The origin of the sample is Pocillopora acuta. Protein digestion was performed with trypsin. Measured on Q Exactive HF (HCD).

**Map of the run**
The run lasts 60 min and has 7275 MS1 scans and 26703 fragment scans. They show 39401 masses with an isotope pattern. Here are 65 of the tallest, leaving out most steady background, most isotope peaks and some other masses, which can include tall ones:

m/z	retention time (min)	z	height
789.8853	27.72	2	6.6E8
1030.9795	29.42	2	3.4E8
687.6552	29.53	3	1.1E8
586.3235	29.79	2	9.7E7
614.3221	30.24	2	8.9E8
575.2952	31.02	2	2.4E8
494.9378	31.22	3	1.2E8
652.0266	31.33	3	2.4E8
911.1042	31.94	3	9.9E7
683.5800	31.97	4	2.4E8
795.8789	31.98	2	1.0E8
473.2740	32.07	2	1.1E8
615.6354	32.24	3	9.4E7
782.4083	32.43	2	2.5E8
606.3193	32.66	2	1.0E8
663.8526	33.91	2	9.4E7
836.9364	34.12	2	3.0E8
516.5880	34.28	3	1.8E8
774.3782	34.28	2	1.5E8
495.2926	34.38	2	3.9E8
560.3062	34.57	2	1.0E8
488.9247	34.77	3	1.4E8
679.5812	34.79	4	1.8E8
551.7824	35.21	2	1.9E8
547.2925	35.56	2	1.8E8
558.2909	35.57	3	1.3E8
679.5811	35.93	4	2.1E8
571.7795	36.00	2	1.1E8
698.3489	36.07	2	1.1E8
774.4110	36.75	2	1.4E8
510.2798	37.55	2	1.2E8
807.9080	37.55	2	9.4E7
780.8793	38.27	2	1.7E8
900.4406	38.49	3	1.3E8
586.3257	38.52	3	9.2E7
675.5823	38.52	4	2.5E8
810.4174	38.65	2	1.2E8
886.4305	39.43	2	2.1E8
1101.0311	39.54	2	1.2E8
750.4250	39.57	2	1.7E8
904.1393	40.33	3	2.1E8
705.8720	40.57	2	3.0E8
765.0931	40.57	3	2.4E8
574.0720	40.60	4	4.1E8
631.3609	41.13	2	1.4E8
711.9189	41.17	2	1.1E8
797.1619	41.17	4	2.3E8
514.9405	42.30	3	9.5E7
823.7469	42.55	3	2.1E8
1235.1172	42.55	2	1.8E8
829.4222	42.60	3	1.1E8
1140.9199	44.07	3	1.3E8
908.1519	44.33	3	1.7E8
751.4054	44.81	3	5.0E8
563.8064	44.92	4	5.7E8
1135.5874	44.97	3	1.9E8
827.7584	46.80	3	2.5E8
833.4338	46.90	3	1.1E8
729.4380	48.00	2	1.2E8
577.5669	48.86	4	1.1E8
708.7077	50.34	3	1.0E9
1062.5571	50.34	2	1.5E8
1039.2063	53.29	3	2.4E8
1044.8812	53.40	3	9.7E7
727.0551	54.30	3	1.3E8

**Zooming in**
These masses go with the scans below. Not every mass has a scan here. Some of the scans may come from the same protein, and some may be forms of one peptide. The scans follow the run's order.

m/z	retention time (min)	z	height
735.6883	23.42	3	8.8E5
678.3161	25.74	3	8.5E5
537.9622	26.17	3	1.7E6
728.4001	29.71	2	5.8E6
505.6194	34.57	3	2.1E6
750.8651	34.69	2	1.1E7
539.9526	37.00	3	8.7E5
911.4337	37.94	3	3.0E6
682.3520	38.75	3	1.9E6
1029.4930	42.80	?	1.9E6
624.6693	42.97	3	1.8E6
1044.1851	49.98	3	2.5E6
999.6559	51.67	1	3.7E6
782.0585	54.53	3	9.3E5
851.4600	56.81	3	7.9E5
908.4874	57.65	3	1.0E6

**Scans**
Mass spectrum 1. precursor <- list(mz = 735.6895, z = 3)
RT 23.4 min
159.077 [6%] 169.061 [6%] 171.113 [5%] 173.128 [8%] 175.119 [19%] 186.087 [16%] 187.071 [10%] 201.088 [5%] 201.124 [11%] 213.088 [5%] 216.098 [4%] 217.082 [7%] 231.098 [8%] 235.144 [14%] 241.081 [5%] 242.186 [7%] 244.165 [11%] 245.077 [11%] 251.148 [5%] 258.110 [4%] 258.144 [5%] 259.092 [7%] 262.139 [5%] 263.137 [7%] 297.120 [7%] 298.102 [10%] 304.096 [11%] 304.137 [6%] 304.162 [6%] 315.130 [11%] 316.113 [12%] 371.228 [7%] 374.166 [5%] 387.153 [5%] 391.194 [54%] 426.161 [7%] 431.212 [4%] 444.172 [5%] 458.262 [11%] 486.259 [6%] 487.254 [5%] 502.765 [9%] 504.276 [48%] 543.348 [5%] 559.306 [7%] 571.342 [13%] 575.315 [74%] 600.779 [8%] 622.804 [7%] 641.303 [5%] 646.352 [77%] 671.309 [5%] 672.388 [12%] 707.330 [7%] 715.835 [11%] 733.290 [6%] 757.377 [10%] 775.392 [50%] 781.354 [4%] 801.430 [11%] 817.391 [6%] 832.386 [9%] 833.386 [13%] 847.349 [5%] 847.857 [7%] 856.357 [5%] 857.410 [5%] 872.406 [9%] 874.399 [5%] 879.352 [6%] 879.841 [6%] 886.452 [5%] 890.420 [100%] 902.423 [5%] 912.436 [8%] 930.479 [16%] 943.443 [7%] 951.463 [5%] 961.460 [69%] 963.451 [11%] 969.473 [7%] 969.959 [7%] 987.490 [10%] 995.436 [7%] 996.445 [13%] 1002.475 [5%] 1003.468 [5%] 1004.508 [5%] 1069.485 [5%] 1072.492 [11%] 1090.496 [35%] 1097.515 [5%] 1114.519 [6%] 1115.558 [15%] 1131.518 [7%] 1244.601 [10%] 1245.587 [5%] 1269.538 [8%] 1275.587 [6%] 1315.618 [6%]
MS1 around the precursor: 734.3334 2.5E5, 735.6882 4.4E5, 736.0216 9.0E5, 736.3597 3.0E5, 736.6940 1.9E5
Rank 1: IKESLTEEGQEADEAAISER
Posterior probability: 0.99
Source protein: Dynein heavy chain, cytoplasmic (PMEA_00006444, A0AAU9WK06, Pocillopora meandrina)
Annotation:
mz,ion
159.077,internal EG-CO
169.061,internal EG-H2O
173.128,internal SL-CO
175.119,y1
186.087,internal GQ
187.071,internal EG
201.088,internal EA
201.124,internal SL
213.088,internal TE-H2O
217.082,internal ES
231.098,internal TE
241.081,internal EE-H2O
242.186,b2
245.077,internal DE
258.110,internal QE
258.144,internal KE
259.092,internal EE
297.120,internal EGQ-H2O
298.102,internal EEG-H2O
304.162,y2
315.130,internal EGQ
316.113,internal EEG
371.228,b3
374.166,y3-NH3
387.153,internal ADEA
391.194,y3
431.212,internal ESLT
444.172,internal EEGQ
458.262,b4
487.254,y4-NH3
504.276,y4
543.348,a5
571.342,b5
575.315,y5
600.779,y11-H2O(2+)
622.804,b11(2+)
646.352,y6
672.388,b6
707.330,b13-NH3(2+)
715.835,b13(2+)
757.377,y7-H2O
775.392,y7
801.430,b7
872.406,y8-H2O
874.399,y16(2+)
890.420,y8
930.479,b8
943.443,y9-H2O
951.463,b18(2+)
961.460,y9
987.490,b9
1072.492,y10-H2O
1090.496,y10
1115.558,b10
1244.601,b11
1275.587,y12

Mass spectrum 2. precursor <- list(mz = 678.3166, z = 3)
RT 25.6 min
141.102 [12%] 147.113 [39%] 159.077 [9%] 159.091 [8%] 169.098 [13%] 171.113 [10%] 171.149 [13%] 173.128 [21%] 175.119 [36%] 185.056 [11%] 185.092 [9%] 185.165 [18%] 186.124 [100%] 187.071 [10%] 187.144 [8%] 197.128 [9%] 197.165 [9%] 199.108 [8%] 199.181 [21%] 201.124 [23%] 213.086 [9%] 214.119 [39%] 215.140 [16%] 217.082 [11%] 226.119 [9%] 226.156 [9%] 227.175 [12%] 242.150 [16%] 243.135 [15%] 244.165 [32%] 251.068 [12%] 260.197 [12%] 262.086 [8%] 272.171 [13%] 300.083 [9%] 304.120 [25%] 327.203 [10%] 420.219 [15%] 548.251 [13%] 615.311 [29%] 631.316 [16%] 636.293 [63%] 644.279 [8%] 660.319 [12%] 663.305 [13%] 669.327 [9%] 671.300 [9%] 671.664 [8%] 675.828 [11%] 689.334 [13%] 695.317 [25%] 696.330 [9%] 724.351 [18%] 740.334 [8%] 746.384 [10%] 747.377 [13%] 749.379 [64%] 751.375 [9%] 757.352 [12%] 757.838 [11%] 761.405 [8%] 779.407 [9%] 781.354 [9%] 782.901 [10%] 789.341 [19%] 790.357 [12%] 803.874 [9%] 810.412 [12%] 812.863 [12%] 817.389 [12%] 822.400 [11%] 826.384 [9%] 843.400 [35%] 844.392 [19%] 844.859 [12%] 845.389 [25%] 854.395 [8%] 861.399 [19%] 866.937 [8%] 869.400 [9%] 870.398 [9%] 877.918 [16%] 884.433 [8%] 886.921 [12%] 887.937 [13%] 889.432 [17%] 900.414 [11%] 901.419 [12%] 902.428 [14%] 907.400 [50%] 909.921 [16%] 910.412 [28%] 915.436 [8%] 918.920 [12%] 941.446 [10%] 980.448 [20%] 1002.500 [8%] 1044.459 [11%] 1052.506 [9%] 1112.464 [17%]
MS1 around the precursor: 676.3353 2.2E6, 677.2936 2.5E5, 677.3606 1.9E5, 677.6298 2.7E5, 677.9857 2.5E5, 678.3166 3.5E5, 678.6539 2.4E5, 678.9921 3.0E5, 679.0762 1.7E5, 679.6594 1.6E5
Rank 1: NVLQYNQQHPDFPM[Oxidation]ER with an M+1 precursor
Posterior probability: 0.95
Source protein: Dynein heavy chain, cytoplasmic (PMEA_00006444, A0AAU9WK06, Pocillopora meandrina)
Annotation:
mz,ion
175.119,y1
186.124,a2
214.119,b2
327.203,b3
548.251,y4
660.319,b11-H2O(2+)
695.317,y5
789.341,y12(2+)
843.400,b7-NH3
844.859,y13-NH3(2+)
877.918,y14-CH4SO(2+)
907.400,y7
909.921,y14(2+)
1044.459,y8

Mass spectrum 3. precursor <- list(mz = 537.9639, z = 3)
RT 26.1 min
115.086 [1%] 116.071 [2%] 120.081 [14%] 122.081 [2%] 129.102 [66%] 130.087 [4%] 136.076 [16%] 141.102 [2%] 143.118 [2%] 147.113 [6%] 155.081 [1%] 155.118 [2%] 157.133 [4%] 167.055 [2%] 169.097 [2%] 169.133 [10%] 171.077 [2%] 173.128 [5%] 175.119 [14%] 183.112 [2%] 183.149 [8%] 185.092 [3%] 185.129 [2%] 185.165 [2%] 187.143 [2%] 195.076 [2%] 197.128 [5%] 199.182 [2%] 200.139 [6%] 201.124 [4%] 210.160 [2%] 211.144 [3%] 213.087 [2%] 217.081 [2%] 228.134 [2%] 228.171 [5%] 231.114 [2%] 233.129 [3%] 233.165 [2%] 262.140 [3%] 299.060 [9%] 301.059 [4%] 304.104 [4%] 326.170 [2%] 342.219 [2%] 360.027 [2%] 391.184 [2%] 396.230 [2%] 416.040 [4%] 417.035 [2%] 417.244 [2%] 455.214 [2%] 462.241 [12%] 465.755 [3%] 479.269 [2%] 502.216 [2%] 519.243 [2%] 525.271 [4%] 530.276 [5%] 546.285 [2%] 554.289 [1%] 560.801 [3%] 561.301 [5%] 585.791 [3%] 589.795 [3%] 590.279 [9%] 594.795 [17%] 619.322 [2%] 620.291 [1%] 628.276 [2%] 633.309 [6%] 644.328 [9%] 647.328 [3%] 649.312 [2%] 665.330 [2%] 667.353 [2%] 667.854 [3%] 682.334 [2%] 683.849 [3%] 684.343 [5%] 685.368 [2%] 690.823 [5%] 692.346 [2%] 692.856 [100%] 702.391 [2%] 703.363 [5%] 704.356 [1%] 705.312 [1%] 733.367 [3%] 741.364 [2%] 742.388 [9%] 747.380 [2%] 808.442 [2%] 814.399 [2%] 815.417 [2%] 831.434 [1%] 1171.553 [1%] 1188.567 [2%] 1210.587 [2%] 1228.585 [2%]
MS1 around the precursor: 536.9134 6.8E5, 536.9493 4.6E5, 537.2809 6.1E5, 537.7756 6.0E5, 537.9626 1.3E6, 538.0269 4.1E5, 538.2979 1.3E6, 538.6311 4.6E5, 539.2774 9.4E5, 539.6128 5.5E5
Rank 1: KVPVEEVEEEIRR
Posterior probability: 0.99
Source protein: Dynein heavy chain, cytoplasmic (PMEA_00006444, A0AAU9WK06, Pocillopora meandrina)
Annotation:
mz,ion
175.119,y1
210.160,b2-H2O
211.144,b2-NH3
228.171,b2
326.170,internal PVE
455.214,internal PVEE
462.241,y11(3+)
465.755,y7(2+)
530.276,y8(2+)
585.791,y9-H2O(2+)
594.795,y9(2+)
644.328,y10(2+)
683.849,y11-H2O(2+)
684.343,y11-NH3(2+)
685.368,y5-NH3
692.856,y11(2+)
702.391,y5
742.388,y12(2+)
814.399,y6-NH3
831.434,y6
1171.553,y9-NH3
1188.567,y9

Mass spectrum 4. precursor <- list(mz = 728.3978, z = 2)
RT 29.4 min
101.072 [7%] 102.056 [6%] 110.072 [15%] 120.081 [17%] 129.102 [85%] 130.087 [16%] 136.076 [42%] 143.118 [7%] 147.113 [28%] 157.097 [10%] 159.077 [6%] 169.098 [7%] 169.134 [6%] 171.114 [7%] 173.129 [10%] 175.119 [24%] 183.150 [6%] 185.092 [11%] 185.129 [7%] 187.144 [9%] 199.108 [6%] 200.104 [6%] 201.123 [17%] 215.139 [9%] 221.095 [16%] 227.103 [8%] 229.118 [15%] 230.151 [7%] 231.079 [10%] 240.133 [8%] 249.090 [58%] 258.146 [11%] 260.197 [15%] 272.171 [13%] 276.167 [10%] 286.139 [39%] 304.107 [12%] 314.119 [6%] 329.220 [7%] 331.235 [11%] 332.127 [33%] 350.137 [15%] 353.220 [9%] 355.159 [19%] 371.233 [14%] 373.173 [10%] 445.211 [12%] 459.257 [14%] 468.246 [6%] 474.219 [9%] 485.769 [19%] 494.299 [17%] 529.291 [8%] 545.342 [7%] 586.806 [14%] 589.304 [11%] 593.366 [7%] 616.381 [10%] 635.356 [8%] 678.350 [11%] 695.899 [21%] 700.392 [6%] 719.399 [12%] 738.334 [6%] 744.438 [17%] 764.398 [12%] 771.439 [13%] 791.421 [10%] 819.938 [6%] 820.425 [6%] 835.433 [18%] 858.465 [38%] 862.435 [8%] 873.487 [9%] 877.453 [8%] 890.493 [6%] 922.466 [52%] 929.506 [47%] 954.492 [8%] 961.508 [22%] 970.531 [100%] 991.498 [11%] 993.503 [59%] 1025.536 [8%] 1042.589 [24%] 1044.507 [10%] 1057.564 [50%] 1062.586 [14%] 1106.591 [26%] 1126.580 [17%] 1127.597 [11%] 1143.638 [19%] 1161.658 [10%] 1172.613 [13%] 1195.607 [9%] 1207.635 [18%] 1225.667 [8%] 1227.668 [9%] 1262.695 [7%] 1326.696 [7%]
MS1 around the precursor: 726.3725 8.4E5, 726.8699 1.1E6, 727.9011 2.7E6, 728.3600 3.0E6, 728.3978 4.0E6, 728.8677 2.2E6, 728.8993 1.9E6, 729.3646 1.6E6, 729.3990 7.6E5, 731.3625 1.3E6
Rank 1: IDGLSPEQATAVVR
Posterior probability: 0.90
Source protein: Dynein heavy chain, cytoplasmic (PMEA_00006444, A0AAU9WK06, Pocillopora meandrina)
Annotation:
mz,ion
101.072,immonium Q
102.056,immonium E
175.119,y1
201.123,a2
229.118,b2
258.146,a3
286.139,b3
355.159,internal PEQ
373.173,internal DGLS
468.246,b5-H2O
485.769,y9(2+)
529.291,y10(2+)
545.342,y5
616.381,y6
719.399,precursor-H2O(2+)
744.438,y7
873.487,y8
970.531,y9
1057.564,y10
1227.668,y12
Probable second peptide in the scan: M[Oxidation]TTLASAEM[Oxidation]IVTR/2 at m/z 728.36, with b2 249.090, y2 276.167, b3 350.137, y5 635.356, y6 764.398, y7 835.433, y8 922.466, y9 993.503, y10 1106.591, y11 1207.635

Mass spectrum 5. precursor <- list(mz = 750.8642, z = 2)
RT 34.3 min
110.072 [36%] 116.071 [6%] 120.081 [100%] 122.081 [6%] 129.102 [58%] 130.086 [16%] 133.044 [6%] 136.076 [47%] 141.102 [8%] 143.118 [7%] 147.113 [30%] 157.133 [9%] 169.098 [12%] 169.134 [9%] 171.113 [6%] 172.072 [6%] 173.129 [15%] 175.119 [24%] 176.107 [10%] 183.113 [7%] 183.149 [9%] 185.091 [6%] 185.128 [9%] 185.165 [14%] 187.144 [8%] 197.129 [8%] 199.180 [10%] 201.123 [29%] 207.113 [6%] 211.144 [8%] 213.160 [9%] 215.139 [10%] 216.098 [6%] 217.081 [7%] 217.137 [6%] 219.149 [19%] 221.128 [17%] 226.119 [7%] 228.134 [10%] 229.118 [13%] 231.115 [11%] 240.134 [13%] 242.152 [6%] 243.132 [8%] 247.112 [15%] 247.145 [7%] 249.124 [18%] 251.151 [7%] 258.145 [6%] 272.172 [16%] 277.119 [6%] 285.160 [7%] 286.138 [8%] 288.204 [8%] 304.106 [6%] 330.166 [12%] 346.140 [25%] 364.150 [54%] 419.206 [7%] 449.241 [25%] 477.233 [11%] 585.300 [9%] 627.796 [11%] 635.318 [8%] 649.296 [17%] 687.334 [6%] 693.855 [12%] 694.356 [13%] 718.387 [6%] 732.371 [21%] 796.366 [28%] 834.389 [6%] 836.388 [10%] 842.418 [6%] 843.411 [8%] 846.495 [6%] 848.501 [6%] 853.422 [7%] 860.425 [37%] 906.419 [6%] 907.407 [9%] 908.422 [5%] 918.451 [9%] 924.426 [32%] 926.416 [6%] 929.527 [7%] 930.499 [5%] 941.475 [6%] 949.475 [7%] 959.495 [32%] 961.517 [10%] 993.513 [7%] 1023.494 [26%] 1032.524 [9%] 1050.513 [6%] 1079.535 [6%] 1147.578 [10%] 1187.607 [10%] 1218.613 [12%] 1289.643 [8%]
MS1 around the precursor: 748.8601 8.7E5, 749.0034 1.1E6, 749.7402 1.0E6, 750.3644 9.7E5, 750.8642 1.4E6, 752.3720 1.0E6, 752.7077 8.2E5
Rank 1: FTDIVQFTEM[Oxidation]PR with an M+1 precursor
Posterior probability: 0.99
Source protein: Epoxide hydrolase (pdam_00018359, A0A3M6ULA1, Pocillopora damicornis)
Annotation:
mz,ion
120.081,immonium F
175.119,y1
221.128,a2
231.115,b2-H2O
249.124,b2
272.172,y2
330.166,internal TDI
346.140,b3-H2O
364.150,b3
419.206,y3
449.241,a4
477.233,b4
585.300,y5-CH4SO
649.296,y5
687.334,b6-NH3
732.371,y6-CH4SO
796.366,y6
860.425,y7-CH4SO
906.419,y7-H2O
907.407,y7-NH3
924.426,y7
959.495,y8-CH4SO
1023.494,y8
1187.607,y10-CH4SO

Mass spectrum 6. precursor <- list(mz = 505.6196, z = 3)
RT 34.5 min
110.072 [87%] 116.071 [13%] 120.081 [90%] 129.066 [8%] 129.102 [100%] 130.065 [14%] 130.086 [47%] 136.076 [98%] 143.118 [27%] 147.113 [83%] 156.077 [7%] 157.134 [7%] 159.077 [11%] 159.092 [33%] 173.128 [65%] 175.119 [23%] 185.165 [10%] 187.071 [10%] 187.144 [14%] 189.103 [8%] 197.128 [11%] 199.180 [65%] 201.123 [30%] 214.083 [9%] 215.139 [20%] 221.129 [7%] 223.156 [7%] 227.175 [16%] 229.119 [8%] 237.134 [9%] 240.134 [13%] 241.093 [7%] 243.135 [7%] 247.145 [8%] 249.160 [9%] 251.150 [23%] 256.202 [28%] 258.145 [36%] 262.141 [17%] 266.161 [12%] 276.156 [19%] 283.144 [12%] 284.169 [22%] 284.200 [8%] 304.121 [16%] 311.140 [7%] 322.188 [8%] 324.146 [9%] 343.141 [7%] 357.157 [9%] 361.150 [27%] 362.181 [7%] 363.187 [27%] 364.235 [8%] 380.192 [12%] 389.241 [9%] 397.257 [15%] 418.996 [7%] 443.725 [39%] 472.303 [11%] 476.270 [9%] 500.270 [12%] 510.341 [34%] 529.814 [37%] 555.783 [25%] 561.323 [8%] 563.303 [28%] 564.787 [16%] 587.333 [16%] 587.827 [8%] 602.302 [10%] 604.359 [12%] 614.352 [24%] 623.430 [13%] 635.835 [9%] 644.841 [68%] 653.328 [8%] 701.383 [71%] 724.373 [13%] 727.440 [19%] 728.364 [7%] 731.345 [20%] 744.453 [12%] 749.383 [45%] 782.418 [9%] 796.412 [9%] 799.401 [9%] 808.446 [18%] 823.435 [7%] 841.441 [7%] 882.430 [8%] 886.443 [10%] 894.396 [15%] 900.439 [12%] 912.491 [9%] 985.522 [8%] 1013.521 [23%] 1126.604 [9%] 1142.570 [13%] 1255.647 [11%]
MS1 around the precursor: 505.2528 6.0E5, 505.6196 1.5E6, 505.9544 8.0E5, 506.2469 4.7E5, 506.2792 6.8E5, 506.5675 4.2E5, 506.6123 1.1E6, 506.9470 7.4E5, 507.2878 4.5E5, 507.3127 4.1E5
Rank 1: ILDDDRIIATLEK
Posterior probability: 0.99
Source protein: Dynein heavy chain, cytoplasmic (PMEA_00006444, A0AAU9WK06, Pocillopora meandrina)
Annotation:
mz,ion
129.102,y1-H2O
130.086,y1-NH3
147.113,y1
199.180,a2
227.175,b2
237.134,y4-NH3(2+)
258.145,y2-H2O
276.156,y2
389.241,y3
472.303,y8(2+)
529.814,y9(2+)
561.323,y5
587.333,y10(2+)
635.835,y11-H2O(2+)
644.841,y11(2+)
701.383,y12(2+)
728.364,b6
823.435,b7-H2O
841.441,b7
1126.604,b10

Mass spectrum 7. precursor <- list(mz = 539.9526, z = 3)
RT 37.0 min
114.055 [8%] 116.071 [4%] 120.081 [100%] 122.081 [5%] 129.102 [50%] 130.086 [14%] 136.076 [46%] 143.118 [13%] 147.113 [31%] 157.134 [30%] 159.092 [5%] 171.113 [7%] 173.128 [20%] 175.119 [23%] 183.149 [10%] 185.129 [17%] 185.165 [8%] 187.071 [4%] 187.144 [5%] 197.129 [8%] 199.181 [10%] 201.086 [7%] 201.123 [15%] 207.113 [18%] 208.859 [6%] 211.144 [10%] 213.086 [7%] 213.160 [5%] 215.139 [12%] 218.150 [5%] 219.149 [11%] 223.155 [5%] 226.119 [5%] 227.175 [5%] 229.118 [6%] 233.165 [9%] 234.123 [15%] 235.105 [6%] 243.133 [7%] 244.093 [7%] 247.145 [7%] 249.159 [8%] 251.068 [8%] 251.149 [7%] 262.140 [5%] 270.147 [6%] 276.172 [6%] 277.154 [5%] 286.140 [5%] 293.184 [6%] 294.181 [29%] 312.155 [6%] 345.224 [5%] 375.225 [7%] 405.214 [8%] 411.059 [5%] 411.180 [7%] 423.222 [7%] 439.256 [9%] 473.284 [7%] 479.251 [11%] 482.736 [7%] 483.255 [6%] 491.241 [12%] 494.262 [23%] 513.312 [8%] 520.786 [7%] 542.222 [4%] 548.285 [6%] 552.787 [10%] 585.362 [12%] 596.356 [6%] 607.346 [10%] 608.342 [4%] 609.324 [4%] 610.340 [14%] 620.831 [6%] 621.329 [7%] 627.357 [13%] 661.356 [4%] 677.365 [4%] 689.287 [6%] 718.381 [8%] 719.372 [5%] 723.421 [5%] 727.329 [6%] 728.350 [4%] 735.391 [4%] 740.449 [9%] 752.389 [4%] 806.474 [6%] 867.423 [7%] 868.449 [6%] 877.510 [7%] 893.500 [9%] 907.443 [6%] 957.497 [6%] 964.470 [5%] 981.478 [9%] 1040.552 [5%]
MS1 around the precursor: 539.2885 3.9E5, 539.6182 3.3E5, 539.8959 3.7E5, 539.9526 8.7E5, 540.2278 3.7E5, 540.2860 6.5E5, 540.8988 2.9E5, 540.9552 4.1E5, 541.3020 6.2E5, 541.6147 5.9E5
Rank 1: ALESLFSM[Oxidation]IHQGIR
Posterior probability: 0.99
Source protein: Dynein heavy chain, cytoplasmic (PMEA_00006444, A0AAU9WK06, Pocillopora meandrina)
Annotation:
mz,ion
120.081,immonium F
157.134,a2
175.119,y1
185.129,b2
345.224,y3
473.284,y4
479.251,y8(2+)
520.786,y9-CH4SO(2+)
552.787,y9(2+)
609.324,y10(2+)
610.340,y5
661.356,b6
723.421,y6
893.500,y8-CH4SO
957.497,y8

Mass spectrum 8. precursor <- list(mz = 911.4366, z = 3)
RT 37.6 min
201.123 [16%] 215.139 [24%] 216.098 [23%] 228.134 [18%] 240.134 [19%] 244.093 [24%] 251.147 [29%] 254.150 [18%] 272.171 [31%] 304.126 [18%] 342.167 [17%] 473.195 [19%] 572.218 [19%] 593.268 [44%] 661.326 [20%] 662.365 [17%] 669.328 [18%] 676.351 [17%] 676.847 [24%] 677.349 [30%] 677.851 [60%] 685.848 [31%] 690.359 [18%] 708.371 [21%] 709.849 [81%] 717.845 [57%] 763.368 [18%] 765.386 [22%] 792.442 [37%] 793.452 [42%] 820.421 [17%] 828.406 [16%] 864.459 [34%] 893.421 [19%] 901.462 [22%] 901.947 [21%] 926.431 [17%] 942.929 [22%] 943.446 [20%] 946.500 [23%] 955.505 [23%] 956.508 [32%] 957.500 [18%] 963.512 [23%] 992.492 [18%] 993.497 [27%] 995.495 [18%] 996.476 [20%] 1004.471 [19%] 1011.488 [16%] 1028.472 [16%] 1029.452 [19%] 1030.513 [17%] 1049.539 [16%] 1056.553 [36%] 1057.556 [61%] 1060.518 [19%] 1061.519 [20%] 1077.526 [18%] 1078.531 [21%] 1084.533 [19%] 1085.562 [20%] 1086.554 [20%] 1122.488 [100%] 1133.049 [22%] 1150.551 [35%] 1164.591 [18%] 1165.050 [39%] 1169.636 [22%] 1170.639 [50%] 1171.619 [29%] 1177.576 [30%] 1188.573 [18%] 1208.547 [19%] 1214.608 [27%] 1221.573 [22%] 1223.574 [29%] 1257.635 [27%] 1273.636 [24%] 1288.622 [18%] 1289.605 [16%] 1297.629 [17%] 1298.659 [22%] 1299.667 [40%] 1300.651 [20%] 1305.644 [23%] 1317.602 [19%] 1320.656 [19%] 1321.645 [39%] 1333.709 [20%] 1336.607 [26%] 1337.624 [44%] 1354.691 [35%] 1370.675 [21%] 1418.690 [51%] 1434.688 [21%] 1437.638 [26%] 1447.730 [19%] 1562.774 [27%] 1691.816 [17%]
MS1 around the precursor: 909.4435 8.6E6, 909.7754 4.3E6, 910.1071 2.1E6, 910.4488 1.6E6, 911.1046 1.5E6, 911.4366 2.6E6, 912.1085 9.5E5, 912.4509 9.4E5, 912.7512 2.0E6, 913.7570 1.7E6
Rank 1: no confident match

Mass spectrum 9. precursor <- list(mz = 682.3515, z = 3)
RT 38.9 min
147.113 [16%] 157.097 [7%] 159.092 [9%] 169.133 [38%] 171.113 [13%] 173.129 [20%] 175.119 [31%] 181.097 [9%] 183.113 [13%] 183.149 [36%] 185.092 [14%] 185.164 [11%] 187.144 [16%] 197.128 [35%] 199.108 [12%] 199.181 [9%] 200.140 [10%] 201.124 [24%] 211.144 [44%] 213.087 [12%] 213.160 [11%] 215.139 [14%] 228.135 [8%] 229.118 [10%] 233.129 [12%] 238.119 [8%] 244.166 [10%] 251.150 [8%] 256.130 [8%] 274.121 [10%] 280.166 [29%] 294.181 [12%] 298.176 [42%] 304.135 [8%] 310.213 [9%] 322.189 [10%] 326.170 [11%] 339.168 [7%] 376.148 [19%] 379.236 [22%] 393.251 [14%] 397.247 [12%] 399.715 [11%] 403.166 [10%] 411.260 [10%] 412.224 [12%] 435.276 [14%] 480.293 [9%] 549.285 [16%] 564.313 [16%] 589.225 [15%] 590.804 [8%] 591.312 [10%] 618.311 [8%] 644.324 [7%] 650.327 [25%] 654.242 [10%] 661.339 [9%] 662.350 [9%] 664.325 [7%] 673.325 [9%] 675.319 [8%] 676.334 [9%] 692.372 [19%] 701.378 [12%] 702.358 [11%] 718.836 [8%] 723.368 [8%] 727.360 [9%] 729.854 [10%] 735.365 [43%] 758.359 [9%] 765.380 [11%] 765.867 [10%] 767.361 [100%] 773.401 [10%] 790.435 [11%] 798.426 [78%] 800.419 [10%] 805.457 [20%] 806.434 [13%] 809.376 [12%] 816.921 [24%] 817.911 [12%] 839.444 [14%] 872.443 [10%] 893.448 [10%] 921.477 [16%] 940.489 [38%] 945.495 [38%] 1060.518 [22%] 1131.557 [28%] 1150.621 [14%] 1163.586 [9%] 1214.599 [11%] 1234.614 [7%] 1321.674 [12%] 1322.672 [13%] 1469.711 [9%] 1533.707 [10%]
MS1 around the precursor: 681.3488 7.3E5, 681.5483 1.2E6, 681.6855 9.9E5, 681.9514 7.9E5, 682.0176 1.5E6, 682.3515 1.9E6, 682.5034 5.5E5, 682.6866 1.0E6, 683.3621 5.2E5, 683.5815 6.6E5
Rank 1: IPVTVPSAM[Oxidation]ADFPHELFR with an M+2 precursor
Posterior probability: 0.99
Source protein: Epoxide hydrolase (pdam_00018359, A0A3M6ULA1, Pocillopora damicornis)
Annotation:
mz,ion
175.119,y1
183.149,a2
211.144,b2
238.119,internal PSA-H2O
256.130,internal PSA
280.166,internal PVT-H2O
298.176,internal PVT
310.213,b3
322.189,y2
393.251,b4-H2O
397.247,internal PVTV
399.715,y6(2+)
403.166,internal PSAM[Oxidation]
411.260,b4
435.276,y3
564.313,y4
589.225,internal PSAM[Oxidation]AD
675.319,y11(2+)
701.378,y5
718.836,y12(2+)
735.365,y13-CH4SO(2+)
758.359,y13-H2O(2+)
767.361,y13(2+)
798.426,y6
945.495,y7
1060.518,y8
1131.557,y9
1214.599,y10-CH4SO
1469.711,y13-CH4SO
1533.707,y13

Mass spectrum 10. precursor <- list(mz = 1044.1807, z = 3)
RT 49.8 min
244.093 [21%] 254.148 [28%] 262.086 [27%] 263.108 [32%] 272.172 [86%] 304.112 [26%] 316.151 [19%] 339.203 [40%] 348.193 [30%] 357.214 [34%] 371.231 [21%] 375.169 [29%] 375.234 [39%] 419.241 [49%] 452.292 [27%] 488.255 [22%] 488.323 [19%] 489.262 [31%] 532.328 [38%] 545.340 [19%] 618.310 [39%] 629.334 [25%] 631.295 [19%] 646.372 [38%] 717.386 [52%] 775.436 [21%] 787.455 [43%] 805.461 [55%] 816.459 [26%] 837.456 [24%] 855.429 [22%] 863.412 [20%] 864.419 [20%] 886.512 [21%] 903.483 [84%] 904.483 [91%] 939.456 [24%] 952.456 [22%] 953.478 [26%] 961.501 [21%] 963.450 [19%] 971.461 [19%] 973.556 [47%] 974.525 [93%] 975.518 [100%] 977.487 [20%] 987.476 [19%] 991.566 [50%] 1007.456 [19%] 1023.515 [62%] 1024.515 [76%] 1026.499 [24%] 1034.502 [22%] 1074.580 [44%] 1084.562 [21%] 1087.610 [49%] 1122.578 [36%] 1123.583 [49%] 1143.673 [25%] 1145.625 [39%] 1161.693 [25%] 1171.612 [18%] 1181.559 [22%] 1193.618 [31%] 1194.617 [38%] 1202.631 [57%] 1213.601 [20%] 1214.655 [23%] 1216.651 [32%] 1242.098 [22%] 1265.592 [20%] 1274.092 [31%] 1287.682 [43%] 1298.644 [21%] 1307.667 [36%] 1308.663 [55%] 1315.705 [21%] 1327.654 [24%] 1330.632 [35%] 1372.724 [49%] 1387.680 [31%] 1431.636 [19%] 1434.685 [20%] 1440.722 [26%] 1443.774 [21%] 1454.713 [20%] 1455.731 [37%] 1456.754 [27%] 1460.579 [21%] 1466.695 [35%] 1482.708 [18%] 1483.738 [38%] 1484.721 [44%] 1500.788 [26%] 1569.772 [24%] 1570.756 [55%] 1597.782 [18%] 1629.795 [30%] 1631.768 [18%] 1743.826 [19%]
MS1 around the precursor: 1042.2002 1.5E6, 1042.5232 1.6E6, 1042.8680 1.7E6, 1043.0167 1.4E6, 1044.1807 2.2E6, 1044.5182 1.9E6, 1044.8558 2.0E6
Rank 1: VVGTILGENFM[Oxidation]HDAEQGLDLASVVENEVK with an M+1 precursor
Posterior probability: 0.65
Not ruled out: VVGTILGENFM[Oxidation]HDAEQ[Deamidated]GLDLASVVENEVK 0.10; VVGTILGEN[Deamidated]FM[Oxidation]HDAEQGLDLASVVENEVK 0.10
Source protein: Dynein heavy chain, cytoplasmic (PMEA_00006444, A0AAU9WK06, Pocillopora meandrina)
Annotation for the first candidate:
mz,ion
339.203,b4-H2O
357.214,b4
371.231,internal VGTI
452.292,b5-H2O
489.262,y4
618.310,y5
717.386,y6
816.459,y7
903.483,y8
904.483,y8 isotope
974.525,y9
1087.610,y10
1202.631,y11
1242.098,y23-CH4SO(2+)
1265.592,y23-NH3(2+)
1274.092,y23(2+)
1315.705,y12
1330.632,y24(2+)
1372.724,y13
1482.708,b14-H2O
1483.738,y14-NH3
1500.788,y14

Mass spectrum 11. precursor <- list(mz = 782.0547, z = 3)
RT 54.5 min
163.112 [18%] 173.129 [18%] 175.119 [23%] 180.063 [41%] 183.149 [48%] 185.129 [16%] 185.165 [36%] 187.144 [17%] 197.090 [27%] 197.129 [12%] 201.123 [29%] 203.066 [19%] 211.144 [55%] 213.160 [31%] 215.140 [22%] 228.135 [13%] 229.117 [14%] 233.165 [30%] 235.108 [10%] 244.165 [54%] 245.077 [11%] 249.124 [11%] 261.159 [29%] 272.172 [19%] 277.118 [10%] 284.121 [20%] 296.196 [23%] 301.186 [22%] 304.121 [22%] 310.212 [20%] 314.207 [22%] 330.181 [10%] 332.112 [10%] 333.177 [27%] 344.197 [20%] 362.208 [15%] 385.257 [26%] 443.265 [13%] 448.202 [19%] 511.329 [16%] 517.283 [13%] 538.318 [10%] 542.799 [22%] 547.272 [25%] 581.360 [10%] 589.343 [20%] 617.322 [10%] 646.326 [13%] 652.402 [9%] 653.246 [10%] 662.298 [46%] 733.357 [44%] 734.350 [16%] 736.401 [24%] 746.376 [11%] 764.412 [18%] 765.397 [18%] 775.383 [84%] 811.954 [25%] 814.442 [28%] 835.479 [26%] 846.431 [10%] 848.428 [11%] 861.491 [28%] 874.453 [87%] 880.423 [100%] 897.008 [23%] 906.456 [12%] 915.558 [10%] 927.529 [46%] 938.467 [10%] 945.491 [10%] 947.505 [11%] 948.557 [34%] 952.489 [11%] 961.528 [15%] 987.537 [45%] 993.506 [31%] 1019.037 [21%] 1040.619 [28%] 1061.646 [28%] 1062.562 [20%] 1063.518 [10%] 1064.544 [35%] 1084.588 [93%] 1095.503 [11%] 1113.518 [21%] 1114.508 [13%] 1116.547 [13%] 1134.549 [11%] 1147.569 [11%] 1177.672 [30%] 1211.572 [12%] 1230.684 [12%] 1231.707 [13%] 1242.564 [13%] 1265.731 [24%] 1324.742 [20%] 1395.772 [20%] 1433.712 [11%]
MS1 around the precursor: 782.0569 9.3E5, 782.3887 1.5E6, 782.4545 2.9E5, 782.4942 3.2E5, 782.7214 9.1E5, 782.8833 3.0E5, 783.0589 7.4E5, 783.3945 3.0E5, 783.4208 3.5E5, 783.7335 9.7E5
Rank 1: LFTVSSFESDFPLVLDVDGEK
Posterior probability: 0.99
Source protein: Dynein heavy chain, cytoplasmic (PMEA_00006444, A0AAU9WK06, Pocillopora meandrina)
Annotation:
mz,ion
233.165,a2
261.159,b2
310.212,internal PLV
333.177,y3
344.197,b3-H2O
362.208,b3
443.265,b4-H2O
448.202,y4
542.799,y10(2+)
547.272,y5
662.298,y6
775.383,y7
874.453,y8
987.537,y9
1084.588,y10
1095.503,b10-H2O
1113.518,b10
1242.564,b11-H2O
1433.712,y13

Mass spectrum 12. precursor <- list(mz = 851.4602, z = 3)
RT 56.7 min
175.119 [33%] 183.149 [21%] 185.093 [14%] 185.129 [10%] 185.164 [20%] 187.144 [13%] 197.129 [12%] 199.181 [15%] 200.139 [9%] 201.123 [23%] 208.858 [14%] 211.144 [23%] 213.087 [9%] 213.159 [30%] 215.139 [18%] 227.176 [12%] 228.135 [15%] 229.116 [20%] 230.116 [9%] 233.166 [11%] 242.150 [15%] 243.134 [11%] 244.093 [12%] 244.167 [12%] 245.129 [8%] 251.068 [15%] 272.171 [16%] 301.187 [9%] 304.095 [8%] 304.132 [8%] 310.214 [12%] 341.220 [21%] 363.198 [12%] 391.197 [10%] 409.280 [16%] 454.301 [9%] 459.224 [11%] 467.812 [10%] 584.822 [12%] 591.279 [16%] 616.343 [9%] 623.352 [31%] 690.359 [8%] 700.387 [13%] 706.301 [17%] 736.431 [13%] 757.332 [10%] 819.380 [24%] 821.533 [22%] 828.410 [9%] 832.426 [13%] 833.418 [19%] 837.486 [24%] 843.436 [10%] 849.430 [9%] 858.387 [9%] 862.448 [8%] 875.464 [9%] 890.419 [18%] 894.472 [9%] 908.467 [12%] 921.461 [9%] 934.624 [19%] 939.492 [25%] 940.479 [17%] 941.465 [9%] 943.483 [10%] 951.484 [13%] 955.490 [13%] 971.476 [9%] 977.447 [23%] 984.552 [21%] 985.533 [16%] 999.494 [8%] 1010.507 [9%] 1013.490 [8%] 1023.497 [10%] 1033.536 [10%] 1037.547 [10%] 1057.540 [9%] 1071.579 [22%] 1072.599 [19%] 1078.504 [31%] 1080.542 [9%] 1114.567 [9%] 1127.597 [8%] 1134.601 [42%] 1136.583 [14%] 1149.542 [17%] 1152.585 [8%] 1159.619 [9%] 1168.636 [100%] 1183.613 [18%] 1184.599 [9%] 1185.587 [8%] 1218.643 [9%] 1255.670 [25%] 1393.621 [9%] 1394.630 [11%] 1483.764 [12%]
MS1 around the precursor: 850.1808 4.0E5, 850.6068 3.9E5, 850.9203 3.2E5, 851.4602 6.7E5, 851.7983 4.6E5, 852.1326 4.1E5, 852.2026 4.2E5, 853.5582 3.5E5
Rank 1: VLITIGDQDIDLSPSFTIFLSTR with an M+1 precursor
Posterior probability: 0.95
Source protein: Dynein heavy chain, cytoplasmic (PMEA_00006444, A0AAU9WK06, Pocillopora meandrina)
Annotation:
mz,ion
175.119,y1
185.164,a2
213.159,b2
363.198,y3
409.280,b4-H2O
584.822,y10(2+)
623.352,y5
736.431,y6
837.486,y7
984.552,y8
1071.579,y9
1168.636,y10
1183.613,b11
1255.670,y11
1483.764,y13

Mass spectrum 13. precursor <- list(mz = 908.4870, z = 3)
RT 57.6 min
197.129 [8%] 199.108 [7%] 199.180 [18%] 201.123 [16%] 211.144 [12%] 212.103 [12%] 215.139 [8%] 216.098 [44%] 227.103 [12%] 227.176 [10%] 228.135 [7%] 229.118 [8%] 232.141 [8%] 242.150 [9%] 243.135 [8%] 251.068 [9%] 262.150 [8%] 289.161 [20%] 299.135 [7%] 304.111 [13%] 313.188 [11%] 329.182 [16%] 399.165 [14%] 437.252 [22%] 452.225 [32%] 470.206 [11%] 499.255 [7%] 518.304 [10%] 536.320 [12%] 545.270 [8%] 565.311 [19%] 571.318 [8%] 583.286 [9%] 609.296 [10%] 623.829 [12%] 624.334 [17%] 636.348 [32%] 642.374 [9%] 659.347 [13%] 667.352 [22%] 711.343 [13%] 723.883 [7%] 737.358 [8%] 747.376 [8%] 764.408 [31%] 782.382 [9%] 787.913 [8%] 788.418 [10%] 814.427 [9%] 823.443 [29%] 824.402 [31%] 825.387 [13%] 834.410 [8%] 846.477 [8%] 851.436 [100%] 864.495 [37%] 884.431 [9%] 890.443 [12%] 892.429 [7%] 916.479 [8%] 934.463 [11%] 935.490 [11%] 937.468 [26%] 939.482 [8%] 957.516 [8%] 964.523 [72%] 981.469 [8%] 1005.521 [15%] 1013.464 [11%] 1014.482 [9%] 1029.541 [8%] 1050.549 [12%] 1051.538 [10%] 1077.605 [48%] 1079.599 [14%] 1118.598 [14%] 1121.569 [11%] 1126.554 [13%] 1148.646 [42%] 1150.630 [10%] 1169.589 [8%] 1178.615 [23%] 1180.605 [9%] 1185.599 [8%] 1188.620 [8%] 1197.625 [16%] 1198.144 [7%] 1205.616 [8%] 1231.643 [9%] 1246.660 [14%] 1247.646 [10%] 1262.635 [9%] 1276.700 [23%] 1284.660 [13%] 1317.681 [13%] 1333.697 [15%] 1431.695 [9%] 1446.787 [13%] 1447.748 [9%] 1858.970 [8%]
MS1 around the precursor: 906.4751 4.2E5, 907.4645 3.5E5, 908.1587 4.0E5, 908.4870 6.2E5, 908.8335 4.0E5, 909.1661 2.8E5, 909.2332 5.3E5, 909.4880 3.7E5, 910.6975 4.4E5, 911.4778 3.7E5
Rank 1: TNLPPNKVPWDALQALLSQAIYGGR with an M+1 precursor
Posterior probability: 0.90
Source protein: Dynein heavy chain, cytoplasmic (PMEA_00006444, A0AAU9WK06, Pocillopora meandrina)
Annotation:
mz,ion
197.129,internal VP
199.180,internal LL-CO
201.123,internal LS
211.144,internal LP
212.103,internal PN
216.098,b2
227.176,internal LL
228.135,internal NL
232.141,y2
242.150,internal LQ
289.161,y3
313.188,internal ALQ
329.182,b3
399.165,internal PWD
437.252,internal PPNK
452.225,y4
470.206,internal PWDA
536.320,internal PPNKV
565.311,y5
583.286,internal PWDAL
636.348,y6
667.352,b12(2+)
711.343,internal PWDALQ
723.883,b13(2+)
747.376,y7-NH3
764.408,y7
787.913,b14(2+)
788.418,y15(2+)
814.427,b15-H2O(2+)
823.443,b15(2+)
834.410,y8-NH3
846.477,b8-H2O
851.436,y8
864.495,b8
964.523,y9
1077.605,y10
1079.599,b20(2+)
1148.646,y11
1262.635,b11
1276.700,y12
1333.697,b12
1446.787,b13
1858.970,y17

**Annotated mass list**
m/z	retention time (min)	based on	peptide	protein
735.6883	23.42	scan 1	IKESLTEEGQEADEAAISER	Dynein heavy chain, cytoplasmic (A0AAU9WK06)
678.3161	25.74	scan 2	NVLQYNQQHPDFPM[Oxidation]ER with an M+1 precursor	Dynein heavy chain, cytoplasmic (A0AAU9WK06)
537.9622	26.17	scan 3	KVPVEEVEEEIRR	Dynein heavy chain, cytoplasmic (A0AAU9WK06)
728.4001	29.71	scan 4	IDGLSPEQATAVVR	Dynein heavy chain, cytoplasmic (A0AAU9WK06)
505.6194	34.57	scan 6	ILDDDRIIATLEK	Dynein heavy chain, cytoplasmic (A0AAU9WK06)
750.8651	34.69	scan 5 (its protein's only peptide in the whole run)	FTDIVQFTEM[Oxidation]PR with an M+1 precursor	Epoxide hydrolase (A0A3M6ULA1) (rests on one peptide)
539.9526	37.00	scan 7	ALESLFSM[Oxidation]IHQGIR	Dynein heavy chain, cytoplasmic (A0AAU9WK06)
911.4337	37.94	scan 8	unlabelled	-
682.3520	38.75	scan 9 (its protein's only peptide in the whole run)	IPVTVPSAM[Oxidation]ADFPHELFR with an M+2 precursor	Epoxide hydrolase (A0A3M6ULA1) (rests on one peptide)
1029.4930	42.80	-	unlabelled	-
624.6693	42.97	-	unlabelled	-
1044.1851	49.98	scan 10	VVGTILGENFM[Oxidation]HDAEQGLDLASVVENEVK with an M+1 precursor (modification uncertain)	Dynein heavy chain, cytoplasmic (A0AAU9WK06)
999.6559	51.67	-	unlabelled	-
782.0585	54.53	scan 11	LFTVSSFESDFPLVLDVDGEK	Dynein heavy chain, cytoplasmic (A0AAU9WK06)
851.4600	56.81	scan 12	VLITIGDQDIDLSPSFTIFLSTR with an M+1 precursor	Dynein heavy chain, cytoplasmic (A0AAU9WK06)
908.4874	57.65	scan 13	TNLPPNKVPWDALQALLSQAIYGGR with an M+1 precursor	Dynein heavy chain, cytoplasmic (A0AAU9WK06)

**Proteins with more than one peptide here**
- Scans 1, 2, 3, 4, 6, 7, 10, 11, 12 and 13: 10 peptides of Dynein heavy chain, cytoplasmic (PMEA_00006444, A0AAU9WK06, Pocillopora meandrina). These scans cover residues 2114-2133, 2387-2399, 2455-2484, 3661-3683, 3761-3773, 3924-3937, 4009-4037, 4232-4256 and 4273-4293 of its 4658 residues.
- Scans 5 and 9: 2 peptides of Epoxide hydrolase (pdam_00018359, A0A3M6ULA1, Pocillopora damicornis). These scans cover residues 288-305 and 315-326 of its 367 residues.